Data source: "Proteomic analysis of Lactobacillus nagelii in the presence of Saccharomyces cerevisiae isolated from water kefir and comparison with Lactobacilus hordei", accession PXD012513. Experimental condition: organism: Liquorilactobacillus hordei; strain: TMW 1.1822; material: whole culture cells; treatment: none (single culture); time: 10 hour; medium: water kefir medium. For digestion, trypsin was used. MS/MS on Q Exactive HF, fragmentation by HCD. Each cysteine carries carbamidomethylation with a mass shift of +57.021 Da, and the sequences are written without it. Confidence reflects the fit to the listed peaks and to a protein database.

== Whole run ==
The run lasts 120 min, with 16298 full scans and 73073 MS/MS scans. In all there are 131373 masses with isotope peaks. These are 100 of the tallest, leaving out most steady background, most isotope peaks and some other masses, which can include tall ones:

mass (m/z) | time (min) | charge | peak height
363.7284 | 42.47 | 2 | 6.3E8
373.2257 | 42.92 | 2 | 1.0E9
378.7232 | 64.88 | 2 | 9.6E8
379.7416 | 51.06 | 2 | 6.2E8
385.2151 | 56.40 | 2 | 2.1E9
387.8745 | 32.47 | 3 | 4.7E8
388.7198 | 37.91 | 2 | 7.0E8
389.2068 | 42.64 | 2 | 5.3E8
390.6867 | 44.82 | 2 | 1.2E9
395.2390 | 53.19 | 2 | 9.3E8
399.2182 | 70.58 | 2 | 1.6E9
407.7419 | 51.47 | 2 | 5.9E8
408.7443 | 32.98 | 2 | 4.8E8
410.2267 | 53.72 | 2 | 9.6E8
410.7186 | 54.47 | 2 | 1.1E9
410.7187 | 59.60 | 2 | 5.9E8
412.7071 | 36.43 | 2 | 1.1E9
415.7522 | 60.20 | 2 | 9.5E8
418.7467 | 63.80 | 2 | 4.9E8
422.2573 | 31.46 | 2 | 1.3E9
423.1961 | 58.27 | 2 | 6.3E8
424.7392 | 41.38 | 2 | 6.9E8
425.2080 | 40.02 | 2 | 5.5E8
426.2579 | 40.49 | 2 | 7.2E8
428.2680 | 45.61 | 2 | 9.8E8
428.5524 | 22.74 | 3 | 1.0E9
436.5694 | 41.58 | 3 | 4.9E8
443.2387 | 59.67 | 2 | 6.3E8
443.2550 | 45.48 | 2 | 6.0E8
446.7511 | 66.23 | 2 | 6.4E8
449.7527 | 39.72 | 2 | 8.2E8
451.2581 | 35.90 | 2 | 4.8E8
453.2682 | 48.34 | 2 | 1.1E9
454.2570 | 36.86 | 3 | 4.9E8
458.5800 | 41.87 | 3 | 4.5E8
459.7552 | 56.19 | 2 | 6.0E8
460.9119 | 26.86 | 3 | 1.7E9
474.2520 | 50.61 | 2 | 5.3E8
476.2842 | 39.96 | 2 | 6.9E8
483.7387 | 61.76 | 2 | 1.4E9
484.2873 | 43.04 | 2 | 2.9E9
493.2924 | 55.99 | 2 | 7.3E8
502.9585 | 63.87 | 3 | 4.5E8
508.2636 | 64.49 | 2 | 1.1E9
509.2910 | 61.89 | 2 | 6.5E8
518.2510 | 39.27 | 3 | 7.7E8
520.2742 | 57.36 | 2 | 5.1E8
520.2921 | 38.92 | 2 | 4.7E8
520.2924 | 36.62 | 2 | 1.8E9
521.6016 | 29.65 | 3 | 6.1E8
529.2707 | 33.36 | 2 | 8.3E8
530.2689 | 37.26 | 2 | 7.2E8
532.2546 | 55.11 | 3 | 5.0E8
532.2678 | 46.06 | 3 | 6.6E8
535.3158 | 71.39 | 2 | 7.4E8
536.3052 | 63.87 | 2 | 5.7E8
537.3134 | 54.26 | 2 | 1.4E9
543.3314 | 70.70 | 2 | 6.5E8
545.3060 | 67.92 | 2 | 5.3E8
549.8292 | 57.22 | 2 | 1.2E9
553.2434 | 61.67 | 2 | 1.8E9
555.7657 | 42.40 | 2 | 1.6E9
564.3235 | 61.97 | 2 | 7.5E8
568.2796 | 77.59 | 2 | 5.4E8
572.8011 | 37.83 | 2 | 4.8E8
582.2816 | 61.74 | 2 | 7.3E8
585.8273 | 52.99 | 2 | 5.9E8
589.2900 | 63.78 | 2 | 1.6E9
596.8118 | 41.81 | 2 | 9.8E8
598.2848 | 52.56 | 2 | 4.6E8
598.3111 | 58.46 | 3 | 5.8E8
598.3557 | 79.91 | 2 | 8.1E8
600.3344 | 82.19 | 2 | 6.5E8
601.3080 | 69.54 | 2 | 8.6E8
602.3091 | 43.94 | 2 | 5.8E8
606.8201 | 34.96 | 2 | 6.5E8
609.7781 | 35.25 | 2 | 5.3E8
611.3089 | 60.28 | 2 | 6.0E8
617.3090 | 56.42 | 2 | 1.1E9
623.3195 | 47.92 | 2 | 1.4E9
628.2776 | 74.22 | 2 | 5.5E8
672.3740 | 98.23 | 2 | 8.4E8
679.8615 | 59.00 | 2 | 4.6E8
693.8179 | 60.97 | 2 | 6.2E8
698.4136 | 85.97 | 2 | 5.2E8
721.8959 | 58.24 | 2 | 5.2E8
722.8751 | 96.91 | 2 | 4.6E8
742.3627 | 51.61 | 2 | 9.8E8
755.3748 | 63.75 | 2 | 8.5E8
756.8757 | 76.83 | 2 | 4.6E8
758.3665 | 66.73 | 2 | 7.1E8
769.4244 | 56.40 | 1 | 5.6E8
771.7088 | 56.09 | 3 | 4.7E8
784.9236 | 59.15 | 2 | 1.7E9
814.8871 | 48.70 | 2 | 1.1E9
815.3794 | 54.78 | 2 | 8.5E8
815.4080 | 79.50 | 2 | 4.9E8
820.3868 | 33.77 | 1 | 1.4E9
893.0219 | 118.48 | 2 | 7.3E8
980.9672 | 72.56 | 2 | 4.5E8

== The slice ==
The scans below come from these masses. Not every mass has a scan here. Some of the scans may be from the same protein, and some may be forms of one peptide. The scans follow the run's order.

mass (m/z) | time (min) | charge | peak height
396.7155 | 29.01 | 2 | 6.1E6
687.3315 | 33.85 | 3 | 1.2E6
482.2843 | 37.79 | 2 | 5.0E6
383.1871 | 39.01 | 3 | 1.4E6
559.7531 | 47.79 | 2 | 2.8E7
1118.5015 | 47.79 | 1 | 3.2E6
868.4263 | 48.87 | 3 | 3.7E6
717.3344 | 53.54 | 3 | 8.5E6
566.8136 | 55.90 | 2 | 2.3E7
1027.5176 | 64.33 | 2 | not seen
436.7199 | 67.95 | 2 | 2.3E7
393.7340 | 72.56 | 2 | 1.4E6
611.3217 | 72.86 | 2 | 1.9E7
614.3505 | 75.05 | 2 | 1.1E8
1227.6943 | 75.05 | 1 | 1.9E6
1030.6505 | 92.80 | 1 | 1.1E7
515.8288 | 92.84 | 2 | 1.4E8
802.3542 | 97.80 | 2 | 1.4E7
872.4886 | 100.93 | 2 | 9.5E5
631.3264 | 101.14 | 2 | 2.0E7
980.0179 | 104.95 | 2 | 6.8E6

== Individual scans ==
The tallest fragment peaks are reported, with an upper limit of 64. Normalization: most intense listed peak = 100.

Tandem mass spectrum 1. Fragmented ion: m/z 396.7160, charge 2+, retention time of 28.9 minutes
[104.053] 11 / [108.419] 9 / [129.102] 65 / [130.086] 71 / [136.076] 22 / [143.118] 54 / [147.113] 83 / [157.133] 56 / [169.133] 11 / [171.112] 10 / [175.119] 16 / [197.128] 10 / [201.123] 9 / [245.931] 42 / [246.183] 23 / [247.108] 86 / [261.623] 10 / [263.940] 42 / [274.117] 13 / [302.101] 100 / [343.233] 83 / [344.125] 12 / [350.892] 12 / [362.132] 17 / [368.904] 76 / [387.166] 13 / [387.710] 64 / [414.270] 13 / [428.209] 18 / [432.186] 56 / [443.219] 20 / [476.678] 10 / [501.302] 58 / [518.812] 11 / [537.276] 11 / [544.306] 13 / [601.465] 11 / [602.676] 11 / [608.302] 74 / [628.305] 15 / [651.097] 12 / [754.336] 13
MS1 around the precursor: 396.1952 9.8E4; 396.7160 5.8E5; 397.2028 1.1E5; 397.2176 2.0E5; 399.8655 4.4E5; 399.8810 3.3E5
Likeliest peptide: QYSAPVK (0.95)
Source protein: Choloylglycine hydrolase (BSQ49_09490, A0A3S6QQM5, Liquorilactobacillus hordei)
Fragment annotation: {"y1": 147.113, "y3": 343.233, "y1-NH3": 130.086, "y1-H2O": 129.102, "precursor-H2O(2+)": 387.710, "y5": 501.302, "b4-H2O": 432.186, "y2": 246.183, "Y immonium": 136.076, "b3-NH3": 362.132, "b6-H2O": 628.305, "b2-H2O": 274.117, "y4": 414.270}

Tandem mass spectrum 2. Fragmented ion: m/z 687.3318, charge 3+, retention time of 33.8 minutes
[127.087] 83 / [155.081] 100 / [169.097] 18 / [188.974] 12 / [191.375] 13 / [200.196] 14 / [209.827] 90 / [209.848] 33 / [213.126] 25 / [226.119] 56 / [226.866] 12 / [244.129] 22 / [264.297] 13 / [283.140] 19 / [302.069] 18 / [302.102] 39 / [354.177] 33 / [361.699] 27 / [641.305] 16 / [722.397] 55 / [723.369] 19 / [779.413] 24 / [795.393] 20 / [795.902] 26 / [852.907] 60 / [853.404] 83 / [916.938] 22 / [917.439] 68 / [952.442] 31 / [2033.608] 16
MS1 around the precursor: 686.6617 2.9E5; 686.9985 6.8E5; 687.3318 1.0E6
Likeliest peptide: unknown

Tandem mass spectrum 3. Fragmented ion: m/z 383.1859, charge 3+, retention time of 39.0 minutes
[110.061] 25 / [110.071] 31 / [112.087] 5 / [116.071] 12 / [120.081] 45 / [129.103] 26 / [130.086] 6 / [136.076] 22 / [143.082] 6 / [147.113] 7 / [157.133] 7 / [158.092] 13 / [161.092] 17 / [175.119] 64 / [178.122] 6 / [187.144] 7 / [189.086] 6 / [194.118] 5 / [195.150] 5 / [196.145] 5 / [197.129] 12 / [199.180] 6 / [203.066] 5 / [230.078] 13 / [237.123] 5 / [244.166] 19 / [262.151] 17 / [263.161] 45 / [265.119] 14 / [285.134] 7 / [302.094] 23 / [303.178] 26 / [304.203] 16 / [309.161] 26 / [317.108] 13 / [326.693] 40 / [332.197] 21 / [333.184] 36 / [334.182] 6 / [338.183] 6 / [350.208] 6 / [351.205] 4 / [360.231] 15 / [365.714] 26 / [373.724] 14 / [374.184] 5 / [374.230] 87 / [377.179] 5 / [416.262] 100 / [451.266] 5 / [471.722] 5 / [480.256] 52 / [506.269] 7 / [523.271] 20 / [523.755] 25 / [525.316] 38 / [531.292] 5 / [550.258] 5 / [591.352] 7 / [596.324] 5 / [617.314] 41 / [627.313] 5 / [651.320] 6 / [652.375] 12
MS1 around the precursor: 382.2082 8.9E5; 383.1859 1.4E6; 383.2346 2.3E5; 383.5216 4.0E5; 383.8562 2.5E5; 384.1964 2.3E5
Likeliest peptide: TSDNLHFSAR (0.99)
Source protein: Choloylglycine hydrolase (BSQ49_09490, A0A3S6QQM5, Liquorilactobacillus hordei)
Fragment annotation: {"y1": 175.119, "y4": 480.256, "F immonium": 120.081, "y5": 617.314, "y3": 333.184, "H immonium": 110.071, "y5(2+)": 309.161, "y9(2+)": 523.755, "a2": 161.092, "internal SDN": 317.108, "y1-NH3": 158.092, "b2": 189.086, "R-NH3 immonium": 112.087, "y8-NH3(2+)": 471.722, "precursor-H2O(3+)": 377.179}

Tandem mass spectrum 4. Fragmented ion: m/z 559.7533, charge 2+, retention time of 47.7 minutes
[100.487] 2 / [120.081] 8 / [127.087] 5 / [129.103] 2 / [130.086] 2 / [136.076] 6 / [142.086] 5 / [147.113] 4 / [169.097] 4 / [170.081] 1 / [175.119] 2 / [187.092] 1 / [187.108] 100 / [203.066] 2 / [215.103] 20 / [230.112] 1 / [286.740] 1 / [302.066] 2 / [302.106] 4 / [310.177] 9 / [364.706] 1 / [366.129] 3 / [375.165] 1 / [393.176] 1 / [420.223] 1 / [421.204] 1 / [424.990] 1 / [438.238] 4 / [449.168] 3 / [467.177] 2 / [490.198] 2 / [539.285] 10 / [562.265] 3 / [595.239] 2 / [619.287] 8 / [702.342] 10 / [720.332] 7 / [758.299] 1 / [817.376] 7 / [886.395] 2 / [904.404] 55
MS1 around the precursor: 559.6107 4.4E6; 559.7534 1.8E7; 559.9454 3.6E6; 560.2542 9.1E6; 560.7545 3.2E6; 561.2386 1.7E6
Likeliest peptide: DVSDYTQYK (0.99)
Source protein: Choloylglycine hydrolase (BSQ49_09490, A0A3S6QQM5, Liquorilactobacillus hordei)
Fragment annotation: {"a2": 187.108, "y7": 904.404, "b2": 215.103, "y4": 539.285, "y5": 702.342, "y2": 310.177, "y6": 817.376, "Y immonium": 136.076, "y1": 147.113, "y3": 438.238, "internal SDY": 366.129, "y1-H2O": 129.103, "y1-NH3": 130.086, "internal SDYT": 467.177, "y7-H2O": 886.395, "internal SD": 203.066, "y3-H2O": 420.223, "internal YTQ": 393.176, "y3-NH3": 421.204, "internal YTQ-H2O": 375.165, "internal TQ": 230.112}

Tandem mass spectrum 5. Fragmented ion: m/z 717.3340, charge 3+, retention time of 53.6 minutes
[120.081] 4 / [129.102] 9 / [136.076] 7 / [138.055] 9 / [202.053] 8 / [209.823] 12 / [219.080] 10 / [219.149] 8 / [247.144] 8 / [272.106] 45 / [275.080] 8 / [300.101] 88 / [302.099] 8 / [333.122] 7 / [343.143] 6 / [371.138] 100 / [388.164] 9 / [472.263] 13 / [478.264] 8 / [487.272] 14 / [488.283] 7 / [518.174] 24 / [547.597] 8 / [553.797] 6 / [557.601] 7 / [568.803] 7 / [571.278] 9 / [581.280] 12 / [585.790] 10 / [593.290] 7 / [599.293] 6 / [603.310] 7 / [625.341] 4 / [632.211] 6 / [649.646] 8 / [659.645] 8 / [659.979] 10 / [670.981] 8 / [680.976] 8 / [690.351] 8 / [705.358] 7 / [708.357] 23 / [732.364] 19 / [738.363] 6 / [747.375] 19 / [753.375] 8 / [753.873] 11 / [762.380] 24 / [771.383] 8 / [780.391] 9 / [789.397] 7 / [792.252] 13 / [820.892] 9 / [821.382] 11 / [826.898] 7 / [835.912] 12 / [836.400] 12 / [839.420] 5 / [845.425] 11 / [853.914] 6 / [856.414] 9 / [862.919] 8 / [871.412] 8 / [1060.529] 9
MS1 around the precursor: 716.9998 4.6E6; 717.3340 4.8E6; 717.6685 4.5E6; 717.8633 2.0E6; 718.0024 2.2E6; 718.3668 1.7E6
Likeliest peptide: none found

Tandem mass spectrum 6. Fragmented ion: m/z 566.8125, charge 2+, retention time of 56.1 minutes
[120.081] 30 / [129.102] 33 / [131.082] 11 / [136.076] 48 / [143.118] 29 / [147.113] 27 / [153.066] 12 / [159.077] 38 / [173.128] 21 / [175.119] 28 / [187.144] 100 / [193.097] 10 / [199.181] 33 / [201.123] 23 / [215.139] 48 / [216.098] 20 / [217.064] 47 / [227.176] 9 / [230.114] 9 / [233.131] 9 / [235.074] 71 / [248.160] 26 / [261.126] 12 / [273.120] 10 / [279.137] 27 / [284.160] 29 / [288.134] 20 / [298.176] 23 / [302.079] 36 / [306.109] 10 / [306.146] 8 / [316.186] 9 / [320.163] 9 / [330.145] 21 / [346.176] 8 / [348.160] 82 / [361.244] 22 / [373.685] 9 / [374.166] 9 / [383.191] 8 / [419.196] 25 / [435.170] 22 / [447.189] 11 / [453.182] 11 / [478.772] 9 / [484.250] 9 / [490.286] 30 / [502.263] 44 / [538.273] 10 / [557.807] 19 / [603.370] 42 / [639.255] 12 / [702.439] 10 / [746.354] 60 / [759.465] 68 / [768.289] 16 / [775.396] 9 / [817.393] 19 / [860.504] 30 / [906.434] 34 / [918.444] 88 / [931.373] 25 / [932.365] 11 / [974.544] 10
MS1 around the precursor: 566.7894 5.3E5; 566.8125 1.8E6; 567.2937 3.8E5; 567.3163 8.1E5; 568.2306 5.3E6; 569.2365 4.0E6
Likeliest peptide: TGNTGVLEITK (0.99)
Source protein: Choloylglycine hydrolase (BSQ49_09490, A0A3S6QQM5, Liquorilactobacillus hordei)
Fragment annotation: {"y7": 759.465, "y5": 603.370, "b2": 159.077, "y1-H2O": 129.102, "y4": 490.286, "y8": 860.504, "y1": 147.113, "y2": 248.160, "y3": 361.244, "precursor-H2O(2+)": 557.807, "a2": 131.082, "y6": 702.439, "b3": 273.120, "y9": 974.544, "y9-H2O(2+)": 478.772, "b4": 374.166}

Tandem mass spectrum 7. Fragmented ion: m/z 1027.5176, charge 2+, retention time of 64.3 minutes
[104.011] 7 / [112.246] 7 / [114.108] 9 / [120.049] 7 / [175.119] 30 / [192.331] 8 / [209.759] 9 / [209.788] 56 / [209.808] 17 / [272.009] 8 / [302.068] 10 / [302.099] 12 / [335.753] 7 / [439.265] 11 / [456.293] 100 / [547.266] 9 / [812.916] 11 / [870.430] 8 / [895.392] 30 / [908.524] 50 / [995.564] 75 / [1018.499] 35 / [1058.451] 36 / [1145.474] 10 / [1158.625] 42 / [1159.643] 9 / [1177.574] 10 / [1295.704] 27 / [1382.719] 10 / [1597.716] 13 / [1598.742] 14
Likeliest peptide: no confident match
A peptide near this m/z would explain some peaks: AIEDNQSHYSPNAGIPALR [z=2] - y1 175.119, y4 456.293, b8 895.392, y10 995.564, b9 1058.451, y11 1158.625, y13 1382.719, b15 1597.716

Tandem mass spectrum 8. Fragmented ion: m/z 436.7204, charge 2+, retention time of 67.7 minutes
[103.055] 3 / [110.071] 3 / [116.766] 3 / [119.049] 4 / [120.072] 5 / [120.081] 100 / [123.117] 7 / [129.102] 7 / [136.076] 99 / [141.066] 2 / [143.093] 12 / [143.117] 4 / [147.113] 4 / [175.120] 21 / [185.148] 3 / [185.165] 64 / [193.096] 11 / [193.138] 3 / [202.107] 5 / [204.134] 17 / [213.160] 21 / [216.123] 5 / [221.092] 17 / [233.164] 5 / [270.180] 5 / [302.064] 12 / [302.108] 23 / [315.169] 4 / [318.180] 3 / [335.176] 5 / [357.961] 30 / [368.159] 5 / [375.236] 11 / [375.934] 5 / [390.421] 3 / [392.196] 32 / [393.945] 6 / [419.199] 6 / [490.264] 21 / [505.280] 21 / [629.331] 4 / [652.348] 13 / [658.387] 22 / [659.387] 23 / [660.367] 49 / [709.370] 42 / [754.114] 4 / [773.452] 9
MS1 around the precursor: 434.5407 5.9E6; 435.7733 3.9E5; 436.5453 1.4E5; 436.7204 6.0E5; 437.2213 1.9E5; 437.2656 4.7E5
Likeliest peptide: YGFIGMGK (0.99)
Source protein: Choloylglycine hydrolase (BSQ49_09490, A0A3S6QQM5, Liquorilactobacillus hordei)
Fragment annotation: {"F immonium": 120.081, "Y immonium": 136.076, "y7": 709.370, "y4": 392.196, "y5": 505.280, "b2": 221.092, "y2": 204.134, "y6": 652.348, "a2": 193.096, "y1-H2O": 129.102, "b3": 368.159, "y3": 335.176, "y1": 147.113, "internal GFI": 318.180}

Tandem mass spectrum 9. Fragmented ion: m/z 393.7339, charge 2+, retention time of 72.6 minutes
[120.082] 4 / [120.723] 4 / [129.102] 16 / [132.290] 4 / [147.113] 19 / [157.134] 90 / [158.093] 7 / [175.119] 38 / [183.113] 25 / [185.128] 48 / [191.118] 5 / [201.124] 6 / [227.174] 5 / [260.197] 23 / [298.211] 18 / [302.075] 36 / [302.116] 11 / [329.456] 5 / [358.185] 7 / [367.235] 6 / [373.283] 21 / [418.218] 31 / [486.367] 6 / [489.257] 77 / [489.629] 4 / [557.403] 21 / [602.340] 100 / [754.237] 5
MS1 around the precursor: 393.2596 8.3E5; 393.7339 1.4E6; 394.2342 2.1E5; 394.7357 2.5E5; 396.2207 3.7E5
Likeliest peptide: ALLAGWR (0.99)
Source protein: TetR family transcriptional regulator (BSQ49_05560, A0A3Q8CLV3, Liquorilactobacillus hordei)
Fragment annotation: {"y5": 602.340, "a2": 157.134, "y4": 489.257, "b2": 185.128, "y1": 175.119, "y3": 418.218, "b3": 298.211, "y1-NH3": 158.093, "internal LL": 227.174}

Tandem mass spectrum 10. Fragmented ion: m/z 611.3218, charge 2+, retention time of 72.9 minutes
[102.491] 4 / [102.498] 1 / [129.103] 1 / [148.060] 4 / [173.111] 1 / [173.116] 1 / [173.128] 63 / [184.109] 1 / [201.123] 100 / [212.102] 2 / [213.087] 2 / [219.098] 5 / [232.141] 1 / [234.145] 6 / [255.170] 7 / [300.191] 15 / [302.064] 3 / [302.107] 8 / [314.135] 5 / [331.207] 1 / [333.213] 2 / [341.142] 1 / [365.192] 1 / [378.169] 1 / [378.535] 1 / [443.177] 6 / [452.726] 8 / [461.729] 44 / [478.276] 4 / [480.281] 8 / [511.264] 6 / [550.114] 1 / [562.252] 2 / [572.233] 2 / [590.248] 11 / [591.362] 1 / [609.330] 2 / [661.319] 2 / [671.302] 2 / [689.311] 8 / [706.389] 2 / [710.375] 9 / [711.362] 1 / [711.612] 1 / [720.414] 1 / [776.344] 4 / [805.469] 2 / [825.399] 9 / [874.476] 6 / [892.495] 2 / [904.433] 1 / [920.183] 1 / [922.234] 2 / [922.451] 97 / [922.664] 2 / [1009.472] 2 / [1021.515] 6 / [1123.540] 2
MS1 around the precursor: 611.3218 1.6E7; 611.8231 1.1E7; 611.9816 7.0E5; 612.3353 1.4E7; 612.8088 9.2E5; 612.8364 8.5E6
Likeliest peptide: SLVPDTEFVSK (0.99)
Source protein: Choloylglycine hydrolase (BSQ49_09490, A0A3S6QQM5, Liquorilactobacillus hordei)
Fragment annotation: {"b2": 201.123, "y8": 922.451, "a2": 173.128, "y8(2+)": 461.729, "b3": 300.191, "internal PDTEF": 590.248, "y6": 710.375, "y7": 825.399, "internal PDTEFV": 689.311, "y4": 480.281, "y8-H2O(2+)": 452.726, "y9": 1021.515, "internal PDTE": 443.177, "y2": 234.145, "y9(2+)": 511.264, "internal PDT": 314.135, "internal PD": 213.087, "y5": 609.330, "y3": 333.213, "y8-H2O": 904.433, "internal TEF": 378.169, "y1-H2O": 129.103}

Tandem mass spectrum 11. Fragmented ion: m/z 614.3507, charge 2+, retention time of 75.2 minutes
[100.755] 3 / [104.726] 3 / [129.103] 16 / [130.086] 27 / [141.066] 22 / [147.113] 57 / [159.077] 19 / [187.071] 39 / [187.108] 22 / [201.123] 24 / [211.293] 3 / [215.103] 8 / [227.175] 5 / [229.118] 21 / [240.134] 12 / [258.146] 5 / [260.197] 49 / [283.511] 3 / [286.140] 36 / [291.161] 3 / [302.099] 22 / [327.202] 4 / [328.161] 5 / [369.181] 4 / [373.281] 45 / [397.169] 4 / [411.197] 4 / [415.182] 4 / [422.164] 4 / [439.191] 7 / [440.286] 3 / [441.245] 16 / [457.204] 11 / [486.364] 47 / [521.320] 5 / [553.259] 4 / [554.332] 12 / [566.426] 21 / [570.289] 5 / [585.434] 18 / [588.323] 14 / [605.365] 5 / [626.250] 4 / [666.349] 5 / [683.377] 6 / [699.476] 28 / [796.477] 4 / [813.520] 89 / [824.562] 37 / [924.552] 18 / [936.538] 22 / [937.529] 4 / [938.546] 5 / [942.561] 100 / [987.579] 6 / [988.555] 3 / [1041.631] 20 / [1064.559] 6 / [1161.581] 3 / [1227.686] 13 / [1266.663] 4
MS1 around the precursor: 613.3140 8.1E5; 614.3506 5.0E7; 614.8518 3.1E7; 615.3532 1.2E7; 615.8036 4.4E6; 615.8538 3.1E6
Likeliest peptide: ADVENNVLLIK (0.99)
Source protein: Large ribosomal subunit protein uL3 (rplC, A0A3Q8CWZ4, Liquorilactobacillus hordei)
Fragment annotation: {"y8": 942.561, "y7": 813.520, "y1": 147.113, "y2": 260.197, "y4": 486.364, "y3": 373.281, "b2": 187.071, "b3": 286.140, "y6": 699.476, "y1-NH3": 130.086, "internal VE-CO": 201.123, "internal DV-CO": 187.108, "internal VE": 229.118, "y9": 1041.631, "a2": 159.077, "y5": 585.434, "y8-H2O": 924.552, "y1-H2O": 129.103, "internal NNVL": 441.245, "internal VENN": 457.204, "internal DV": 215.103, "b10-NH3": 1064.559, "a3": 258.146, "internal LL": 227.175, "internal NNV": 328.161, "y9(2+)": 521.320, "b4": 415.182, "b4-H2O": 397.169, "internal NVL": 327.202, "internal NVLL": 440.286}

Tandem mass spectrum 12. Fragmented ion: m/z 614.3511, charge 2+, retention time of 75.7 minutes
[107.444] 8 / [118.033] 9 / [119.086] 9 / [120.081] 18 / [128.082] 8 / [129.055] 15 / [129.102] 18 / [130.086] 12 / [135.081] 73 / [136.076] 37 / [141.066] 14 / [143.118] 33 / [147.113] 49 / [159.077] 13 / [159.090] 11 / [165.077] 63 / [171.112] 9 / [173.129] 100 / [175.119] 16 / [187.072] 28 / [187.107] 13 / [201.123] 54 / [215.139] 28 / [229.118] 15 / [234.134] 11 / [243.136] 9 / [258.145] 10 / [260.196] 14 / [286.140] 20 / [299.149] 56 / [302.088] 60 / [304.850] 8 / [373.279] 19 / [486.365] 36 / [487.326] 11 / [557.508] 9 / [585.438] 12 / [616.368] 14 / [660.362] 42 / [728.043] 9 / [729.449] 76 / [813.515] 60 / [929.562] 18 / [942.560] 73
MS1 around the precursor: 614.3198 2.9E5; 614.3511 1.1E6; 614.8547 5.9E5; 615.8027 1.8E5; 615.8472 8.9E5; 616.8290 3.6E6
Same precursor as scan 11 and at about the same time. The peaks in common include that scan's b3, y1, y2, y3, y4, y5, y7 and y8.
Likeliest peptide: ADVENNVLLIK (0.99)
Source protein: Large ribosomal subunit protein uL3 (rplC, A0A3Q8CWZ4, Liquorilactobacillus hordei)
Fragment annotation: {"y8": 942.560, "y7": 813.515, "y1": 147.113, "y4": 486.365, "b2": 187.072, "b3": 286.140, "y3": 373.279, "y1-H2O": 129.102, "y2": 260.196, "a2": 159.077, "y1-NH3": 130.086, "y5": 585.438, "a3": 258.145}

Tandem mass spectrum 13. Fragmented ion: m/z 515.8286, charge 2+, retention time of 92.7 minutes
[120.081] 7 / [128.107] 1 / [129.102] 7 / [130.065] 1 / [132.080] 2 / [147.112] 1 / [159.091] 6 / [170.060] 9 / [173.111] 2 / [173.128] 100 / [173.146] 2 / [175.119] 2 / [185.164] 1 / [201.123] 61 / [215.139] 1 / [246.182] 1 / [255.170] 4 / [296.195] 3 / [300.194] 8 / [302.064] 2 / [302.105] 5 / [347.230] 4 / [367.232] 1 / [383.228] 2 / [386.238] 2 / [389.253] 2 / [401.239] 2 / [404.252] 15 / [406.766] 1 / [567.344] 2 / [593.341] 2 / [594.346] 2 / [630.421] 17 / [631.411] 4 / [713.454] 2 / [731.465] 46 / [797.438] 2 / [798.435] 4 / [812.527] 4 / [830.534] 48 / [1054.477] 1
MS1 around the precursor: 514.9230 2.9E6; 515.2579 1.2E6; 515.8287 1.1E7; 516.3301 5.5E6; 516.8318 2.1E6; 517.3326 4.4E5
Likeliest peptide: SLVTILGTVK (0.99)
Source protein: Large ribosomal subunit protein uL3 (rplC, A0A3Q8CWZ4, Liquorilactobacillus hordei)
Fragment annotation: {"a2": 173.128, "b2": 201.123, "y8": 830.534, "y7": 731.465, "y6": 630.421, "y4": 404.252, "b3": 300.194, "y1-H2O": 129.102, "y8-H2O": 812.527, "y3": 347.230, "y7-H2O": 713.454, "b4-H2O": 383.228, "b4": 401.239, "y4-H2O": 386.238, "internal TI": 215.139, "y8-H2O(2+)": 406.766, "y2": 246.182, "y1": 147.112}

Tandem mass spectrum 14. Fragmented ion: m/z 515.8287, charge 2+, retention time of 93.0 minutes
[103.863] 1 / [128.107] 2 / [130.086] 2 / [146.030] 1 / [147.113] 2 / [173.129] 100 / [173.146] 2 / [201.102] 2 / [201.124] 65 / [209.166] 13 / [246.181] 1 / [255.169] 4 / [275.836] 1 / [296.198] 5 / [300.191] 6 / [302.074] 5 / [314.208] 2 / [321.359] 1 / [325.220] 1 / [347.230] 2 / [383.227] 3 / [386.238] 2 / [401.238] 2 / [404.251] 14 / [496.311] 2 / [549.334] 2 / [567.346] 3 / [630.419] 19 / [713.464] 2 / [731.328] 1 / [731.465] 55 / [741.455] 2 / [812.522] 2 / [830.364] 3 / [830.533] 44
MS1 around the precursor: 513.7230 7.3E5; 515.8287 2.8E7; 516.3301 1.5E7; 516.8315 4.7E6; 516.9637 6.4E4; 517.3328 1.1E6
The same precursor as scan 13 and at about the same time. The peaks in common include scan 13's b4, y1, y2, y3, y4, y6, y7 and y8.
Likeliest peptide: SLVTILGTVK (0.99)
Source protein: Large ribosomal subunit protein uL3 (rplC, A0A3Q8CWZ4, Liquorilactobacillus hordei)
Fragment annotation: {"a2": 173.129, "b2": 201.124, "y7": 731.465, "y8": 830.533, "y6": 630.419, "y4": 404.251, "b3": 300.191, "internal LVT-H2O": 296.198, "b4-H2O": 383.227, "y4-H2O": 386.238, "y8-H2O": 812.522, "y1": 147.113, "b4": 401.238, "internal LVT": 314.208, "y3": 347.230, "b5-H2O": 496.311, "y1-NH3": 130.086, "y2": 246.181}

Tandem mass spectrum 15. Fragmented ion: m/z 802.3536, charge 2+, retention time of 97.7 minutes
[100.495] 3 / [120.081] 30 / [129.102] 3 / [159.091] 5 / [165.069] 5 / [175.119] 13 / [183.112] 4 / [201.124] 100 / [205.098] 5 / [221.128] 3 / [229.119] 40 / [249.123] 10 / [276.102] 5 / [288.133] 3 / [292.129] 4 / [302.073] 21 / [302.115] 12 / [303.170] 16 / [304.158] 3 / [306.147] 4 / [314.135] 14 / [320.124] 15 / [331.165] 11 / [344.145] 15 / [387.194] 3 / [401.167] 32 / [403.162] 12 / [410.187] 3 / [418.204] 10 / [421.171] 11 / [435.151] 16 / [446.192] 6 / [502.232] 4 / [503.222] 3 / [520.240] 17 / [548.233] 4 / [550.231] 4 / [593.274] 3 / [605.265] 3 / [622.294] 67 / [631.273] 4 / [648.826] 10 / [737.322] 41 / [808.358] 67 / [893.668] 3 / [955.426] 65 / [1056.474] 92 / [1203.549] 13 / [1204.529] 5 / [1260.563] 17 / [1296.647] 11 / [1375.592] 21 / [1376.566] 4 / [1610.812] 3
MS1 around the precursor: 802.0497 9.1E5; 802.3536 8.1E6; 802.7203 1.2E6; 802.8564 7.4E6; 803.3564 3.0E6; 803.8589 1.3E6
Likeliest peptide: DIDGFTFADGFNER (0.99)
Source protein: Choloylglycine hydrolase (BSQ49_09490, A0A3S6QQM5, Liquorilactobacillus hordei)
Fragment annotation: {"a2": 201.124, "y9": 1056.474, "y7": 808.358, "y5": 622.294, "y8": 955.426, "y6": 737.322, "b2": 229.119, "b4": 401.167, "F immonium": 120.081, "y12": 1375.592, "y11": 1260.563, "a5": 520.240, "internal DGF": 320.124, "b3": 344.145, "y10": 1203.549, "y1": 175.119, "internal DGFT": 421.171, "internal FT": 249.123, "y3": 418.204, "internal GF": 205.098, "b5": 548.233, "internal GFT": 306.147, "b6-H2O": 631.273, "y5-NH3": 605.265, "internal GFT-H2O": 288.133, "y10-H2O(2+)": 593.274, "internal FT-CO": 221.128, "y2": 304.158}

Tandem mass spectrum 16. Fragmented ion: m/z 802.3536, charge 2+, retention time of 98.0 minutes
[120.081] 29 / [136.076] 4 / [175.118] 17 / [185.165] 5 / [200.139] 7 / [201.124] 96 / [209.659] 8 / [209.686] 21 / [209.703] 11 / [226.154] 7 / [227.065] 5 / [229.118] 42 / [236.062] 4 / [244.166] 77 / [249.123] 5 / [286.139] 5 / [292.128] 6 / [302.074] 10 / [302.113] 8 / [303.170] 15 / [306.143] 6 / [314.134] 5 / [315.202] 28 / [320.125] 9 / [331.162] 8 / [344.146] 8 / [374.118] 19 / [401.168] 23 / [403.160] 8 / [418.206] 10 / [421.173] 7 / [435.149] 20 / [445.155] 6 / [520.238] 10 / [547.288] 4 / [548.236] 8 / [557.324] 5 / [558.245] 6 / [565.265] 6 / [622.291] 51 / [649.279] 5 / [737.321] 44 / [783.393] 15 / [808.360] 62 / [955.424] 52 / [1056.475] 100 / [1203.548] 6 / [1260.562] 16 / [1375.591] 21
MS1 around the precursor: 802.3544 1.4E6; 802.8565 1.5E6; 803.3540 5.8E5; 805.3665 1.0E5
The same precursor as scan 15 and at about the same time. Recurring here: scan 15's y5, y6, y7, y8, y9, y10, y11 and y12.
Likeliest peptide: DIDGFTFADGFNER (0.99)
Source protein: Choloylglycine hydrolase (BSQ49_09490, A0A3S6QQM5, Liquorilactobacillus hordei)
Fragment annotation: {"y9": 1056.475, "a2": 201.124, "y7": 808.360, "y8": 955.424, "y5": 622.291, "y6": 737.321, "b2": 229.118, "F immonium": 120.081, "b4": 401.168, "y12": 1375.591, "y1": 175.118, "y11": 1260.562, "y3": 418.206, "a5": 520.238, "internal DGF": 320.125, "b5": 548.236, "b3": 344.146, "internal DGFT": 421.173, "y10": 1203.548, "internal GFT": 306.143, "y4": 565.265, "b6": 649.279, "internal IDG": 286.139, "internal FT": 249.123}

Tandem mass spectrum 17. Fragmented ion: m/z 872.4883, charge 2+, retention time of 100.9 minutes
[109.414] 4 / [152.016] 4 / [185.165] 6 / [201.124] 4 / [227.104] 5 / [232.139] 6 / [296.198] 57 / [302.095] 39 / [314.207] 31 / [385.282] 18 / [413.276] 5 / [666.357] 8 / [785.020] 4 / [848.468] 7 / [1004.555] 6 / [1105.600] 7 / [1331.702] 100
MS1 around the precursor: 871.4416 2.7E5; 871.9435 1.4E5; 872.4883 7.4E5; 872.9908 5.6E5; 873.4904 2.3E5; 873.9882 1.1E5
Likeliest peptide: ISLVPETGVGTTMLIGR (0.90)
Source protein: Replication terminator protein (BSQ49_04975, A0A3Q8CK55, Liquorilactobacillus hordei)
Fragment annotation: {"y13": 1331.702, "b3-H2O": 296.198, "b3": 314.207, "a4": 385.282, "y13(2+)": 666.357, "y11": 1105.600, "y8": 848.468, "y2": 232.139, "y10": 1004.555, "b4": 413.276, "internal PE": 227.104, "b2": 201.124}

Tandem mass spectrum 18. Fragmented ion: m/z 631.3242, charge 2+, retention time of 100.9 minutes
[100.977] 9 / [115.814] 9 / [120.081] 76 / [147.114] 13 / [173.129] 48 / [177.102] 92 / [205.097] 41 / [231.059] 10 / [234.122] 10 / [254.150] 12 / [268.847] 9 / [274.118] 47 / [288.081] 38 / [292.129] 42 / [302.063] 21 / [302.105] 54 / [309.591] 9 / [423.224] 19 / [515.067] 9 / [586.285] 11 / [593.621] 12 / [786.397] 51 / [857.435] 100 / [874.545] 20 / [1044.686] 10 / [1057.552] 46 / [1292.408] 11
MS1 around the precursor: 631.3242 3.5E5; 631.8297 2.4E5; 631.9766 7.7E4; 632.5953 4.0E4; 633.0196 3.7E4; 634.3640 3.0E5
Likeliest peptide: GFSIASLYFEK (0.99)
Source protein: Choloylglycine hydrolase (BSQ49_09490, A0A3S6QQM5, Liquorilactobacillus hordei)
Fragment annotation: {"y7": 857.435, "a2": 177.102, "F immonium": 120.081, "y6": 786.397, "b3-H2O": 274.118, "y9": 1057.552, "b3": 292.129, "b2": 205.097, "y3": 423.224, "y1": 147.114, "y4": 586.285}

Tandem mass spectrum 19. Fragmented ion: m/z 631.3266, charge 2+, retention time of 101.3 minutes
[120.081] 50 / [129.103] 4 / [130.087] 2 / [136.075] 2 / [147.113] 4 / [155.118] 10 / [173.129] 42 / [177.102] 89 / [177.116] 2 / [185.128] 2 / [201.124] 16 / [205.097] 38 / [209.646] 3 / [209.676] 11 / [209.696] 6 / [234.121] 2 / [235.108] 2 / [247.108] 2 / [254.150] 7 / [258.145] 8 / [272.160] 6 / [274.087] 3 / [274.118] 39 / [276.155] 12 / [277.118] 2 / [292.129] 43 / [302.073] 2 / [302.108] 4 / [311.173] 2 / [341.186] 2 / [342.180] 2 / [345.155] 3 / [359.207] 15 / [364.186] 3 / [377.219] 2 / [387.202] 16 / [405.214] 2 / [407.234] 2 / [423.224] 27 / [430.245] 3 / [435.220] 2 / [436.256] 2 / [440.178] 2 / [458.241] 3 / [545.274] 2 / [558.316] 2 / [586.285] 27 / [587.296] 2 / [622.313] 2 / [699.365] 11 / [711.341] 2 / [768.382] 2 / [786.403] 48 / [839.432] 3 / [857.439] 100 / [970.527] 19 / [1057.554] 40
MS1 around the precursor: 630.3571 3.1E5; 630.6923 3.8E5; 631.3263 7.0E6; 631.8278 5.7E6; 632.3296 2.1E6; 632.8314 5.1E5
Same precursor as scan 18 and at about the same time. The peaks in common include scan 18's b2, b3, y1, y3, y4, y6, y7 and y9.
Likeliest peptide: GFSIASLYFEK (0.99)
Source protein: Choloylglycine hydrolase (BSQ49_09490, A0A3S6QQM5, Liquorilactobacillus hordei)
Fragment annotation: {"y7": 857.439, "a2": 177.102, "F immonium": 120.081, "y6": 786.403, "b3": 292.129, "internal SI-CO": 173.129, "y9": 1057.554, "b3-H2O": 274.118, "b2": 205.097, "y3": 423.224, "y4": 586.285, "y8": 970.527, "b4-H2O": 387.202, "internal SI": 201.124, "y2": 276.155, "y5": 699.365, "y2-H2O": 258.145, "internal SIA-H2O": 254.150, "internal SIA": 272.160, "y1": 147.113, "y1-H2O": 129.103, "b8": 839.432, "b5-H2O": 458.241, "internal SLY": 364.186, "Y immonium": 136.075, "a4": 377.219, "internal FE": 277.118, "b6-H2O": 545.274, "b4": 405.214, "y1-NH3": 130.087, "internal YFE": 440.178, "internal FS": 235.108, "internal IA": 185.128, "y5-H2O(2+)": 341.186}

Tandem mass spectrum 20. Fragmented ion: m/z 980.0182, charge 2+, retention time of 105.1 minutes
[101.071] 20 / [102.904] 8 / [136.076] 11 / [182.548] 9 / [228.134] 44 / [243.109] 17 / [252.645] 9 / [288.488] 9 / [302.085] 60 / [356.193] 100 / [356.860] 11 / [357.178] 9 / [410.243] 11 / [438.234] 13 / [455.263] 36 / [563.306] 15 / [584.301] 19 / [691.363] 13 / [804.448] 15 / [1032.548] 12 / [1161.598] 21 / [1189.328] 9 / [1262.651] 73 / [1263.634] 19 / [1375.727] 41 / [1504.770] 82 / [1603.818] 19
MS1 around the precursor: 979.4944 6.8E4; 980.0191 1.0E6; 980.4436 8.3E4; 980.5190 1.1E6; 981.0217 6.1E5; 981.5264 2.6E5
Likeliest peptide: LNQVEITEDLLQSSEIK (0.99)
Source protein: Choloylglycine hydrolase (BSQ49_09490, A0A3S6QQM5, Liquorilactobacillus hordei)
Fragment annotation: {"b3": 356.193, "y13": 1504.770, "y11": 1262.651, "b2": 228.134, "y12": 1375.727, "b4": 455.263, "y10": 1161.598, "Q immonium": 101.071, "b5": 584.301, "y14": 1603.818, "internal NQ": 243.109, "y5": 563.306, "y7": 804.448, "y6": 691.363, "b4-NH3": 438.234, "y9": 1032.548, "internal QVE": 357.178}

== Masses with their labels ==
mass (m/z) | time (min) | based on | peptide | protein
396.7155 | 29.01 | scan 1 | QYSAPVK | Choloylglycine hydrolase (A0A3S6QQM5)
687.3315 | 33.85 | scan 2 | not assigned | -
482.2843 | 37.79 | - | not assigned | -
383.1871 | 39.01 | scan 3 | TSDNLHFSAR | Choloylglycine hydrolase (A0A3S6QQM5)
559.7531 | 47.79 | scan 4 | DVSDYTQYK | Choloylglycine hydrolase (A0A3S6QQM5)
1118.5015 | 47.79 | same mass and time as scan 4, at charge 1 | DVSDYTQYK | Choloylglycine hydrolase (A0A3S6QQM5)
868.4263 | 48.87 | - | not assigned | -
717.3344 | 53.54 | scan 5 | not assigned | -
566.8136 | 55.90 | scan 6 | TGNTGVLEITK | Choloylglycine hydrolase (A0A3S6QQM5)
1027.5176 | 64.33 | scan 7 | not assigned | -
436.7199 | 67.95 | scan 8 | YGFIGMGK | Choloylglycine hydrolase (A0A3S6QQM5)
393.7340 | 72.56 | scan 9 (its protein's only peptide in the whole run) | ALLAGWR | TetR family transcriptional regulator (A0A3Q8CLV3) (rests on one peptide)
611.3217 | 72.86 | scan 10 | SLVPDTEFVSK | Choloylglycine hydrolase (A0A3S6QQM5)
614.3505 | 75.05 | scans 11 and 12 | ADVENNVLLIK | rplC
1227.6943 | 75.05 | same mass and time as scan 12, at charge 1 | ADVENNVLLIK | rplC
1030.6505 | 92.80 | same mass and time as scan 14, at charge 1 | SLVTILGTVK | rplC
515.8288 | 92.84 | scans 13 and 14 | SLVTILGTVK | rplC
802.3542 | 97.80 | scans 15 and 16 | DIDGFTFADGFNER | Choloylglycine hydrolase (A0A3S6QQM5)
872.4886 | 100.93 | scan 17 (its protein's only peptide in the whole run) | ISLVPETGVGTTMLIGR | Replication terminator protein (A0A3Q8CK55) (rests on one peptide)
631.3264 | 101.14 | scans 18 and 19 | GFSIASLYFEK | Choloylglycine hydrolase (A0A3S6QQM5)
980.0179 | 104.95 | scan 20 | LNQVEITEDLLQSSEIK | Choloylglycine hydrolase (A0A3S6QQM5)

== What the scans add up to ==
- Scans 1, 3, 4, 6, 8, 10, 15, 16, 18, 19 and 20: 9 peptides of Choloylglycine hydrolase (BSQ49_09490, A0A3S6QQM5, Liquorilactobacillus hordei). These scans cover residues 9-18, 41-84, 149-159, 236-242, 270-278 and 298-314 of its 316 residues.
- Scans 11, 12, 13 and 14: 2 peptides of Large ribosomal subunit protein uL3 (rplC, A0A3Q8CWZ4, Liquorilactobacillus hordei). These scans cover residues 179-189 and 198-207 of its 209 residues.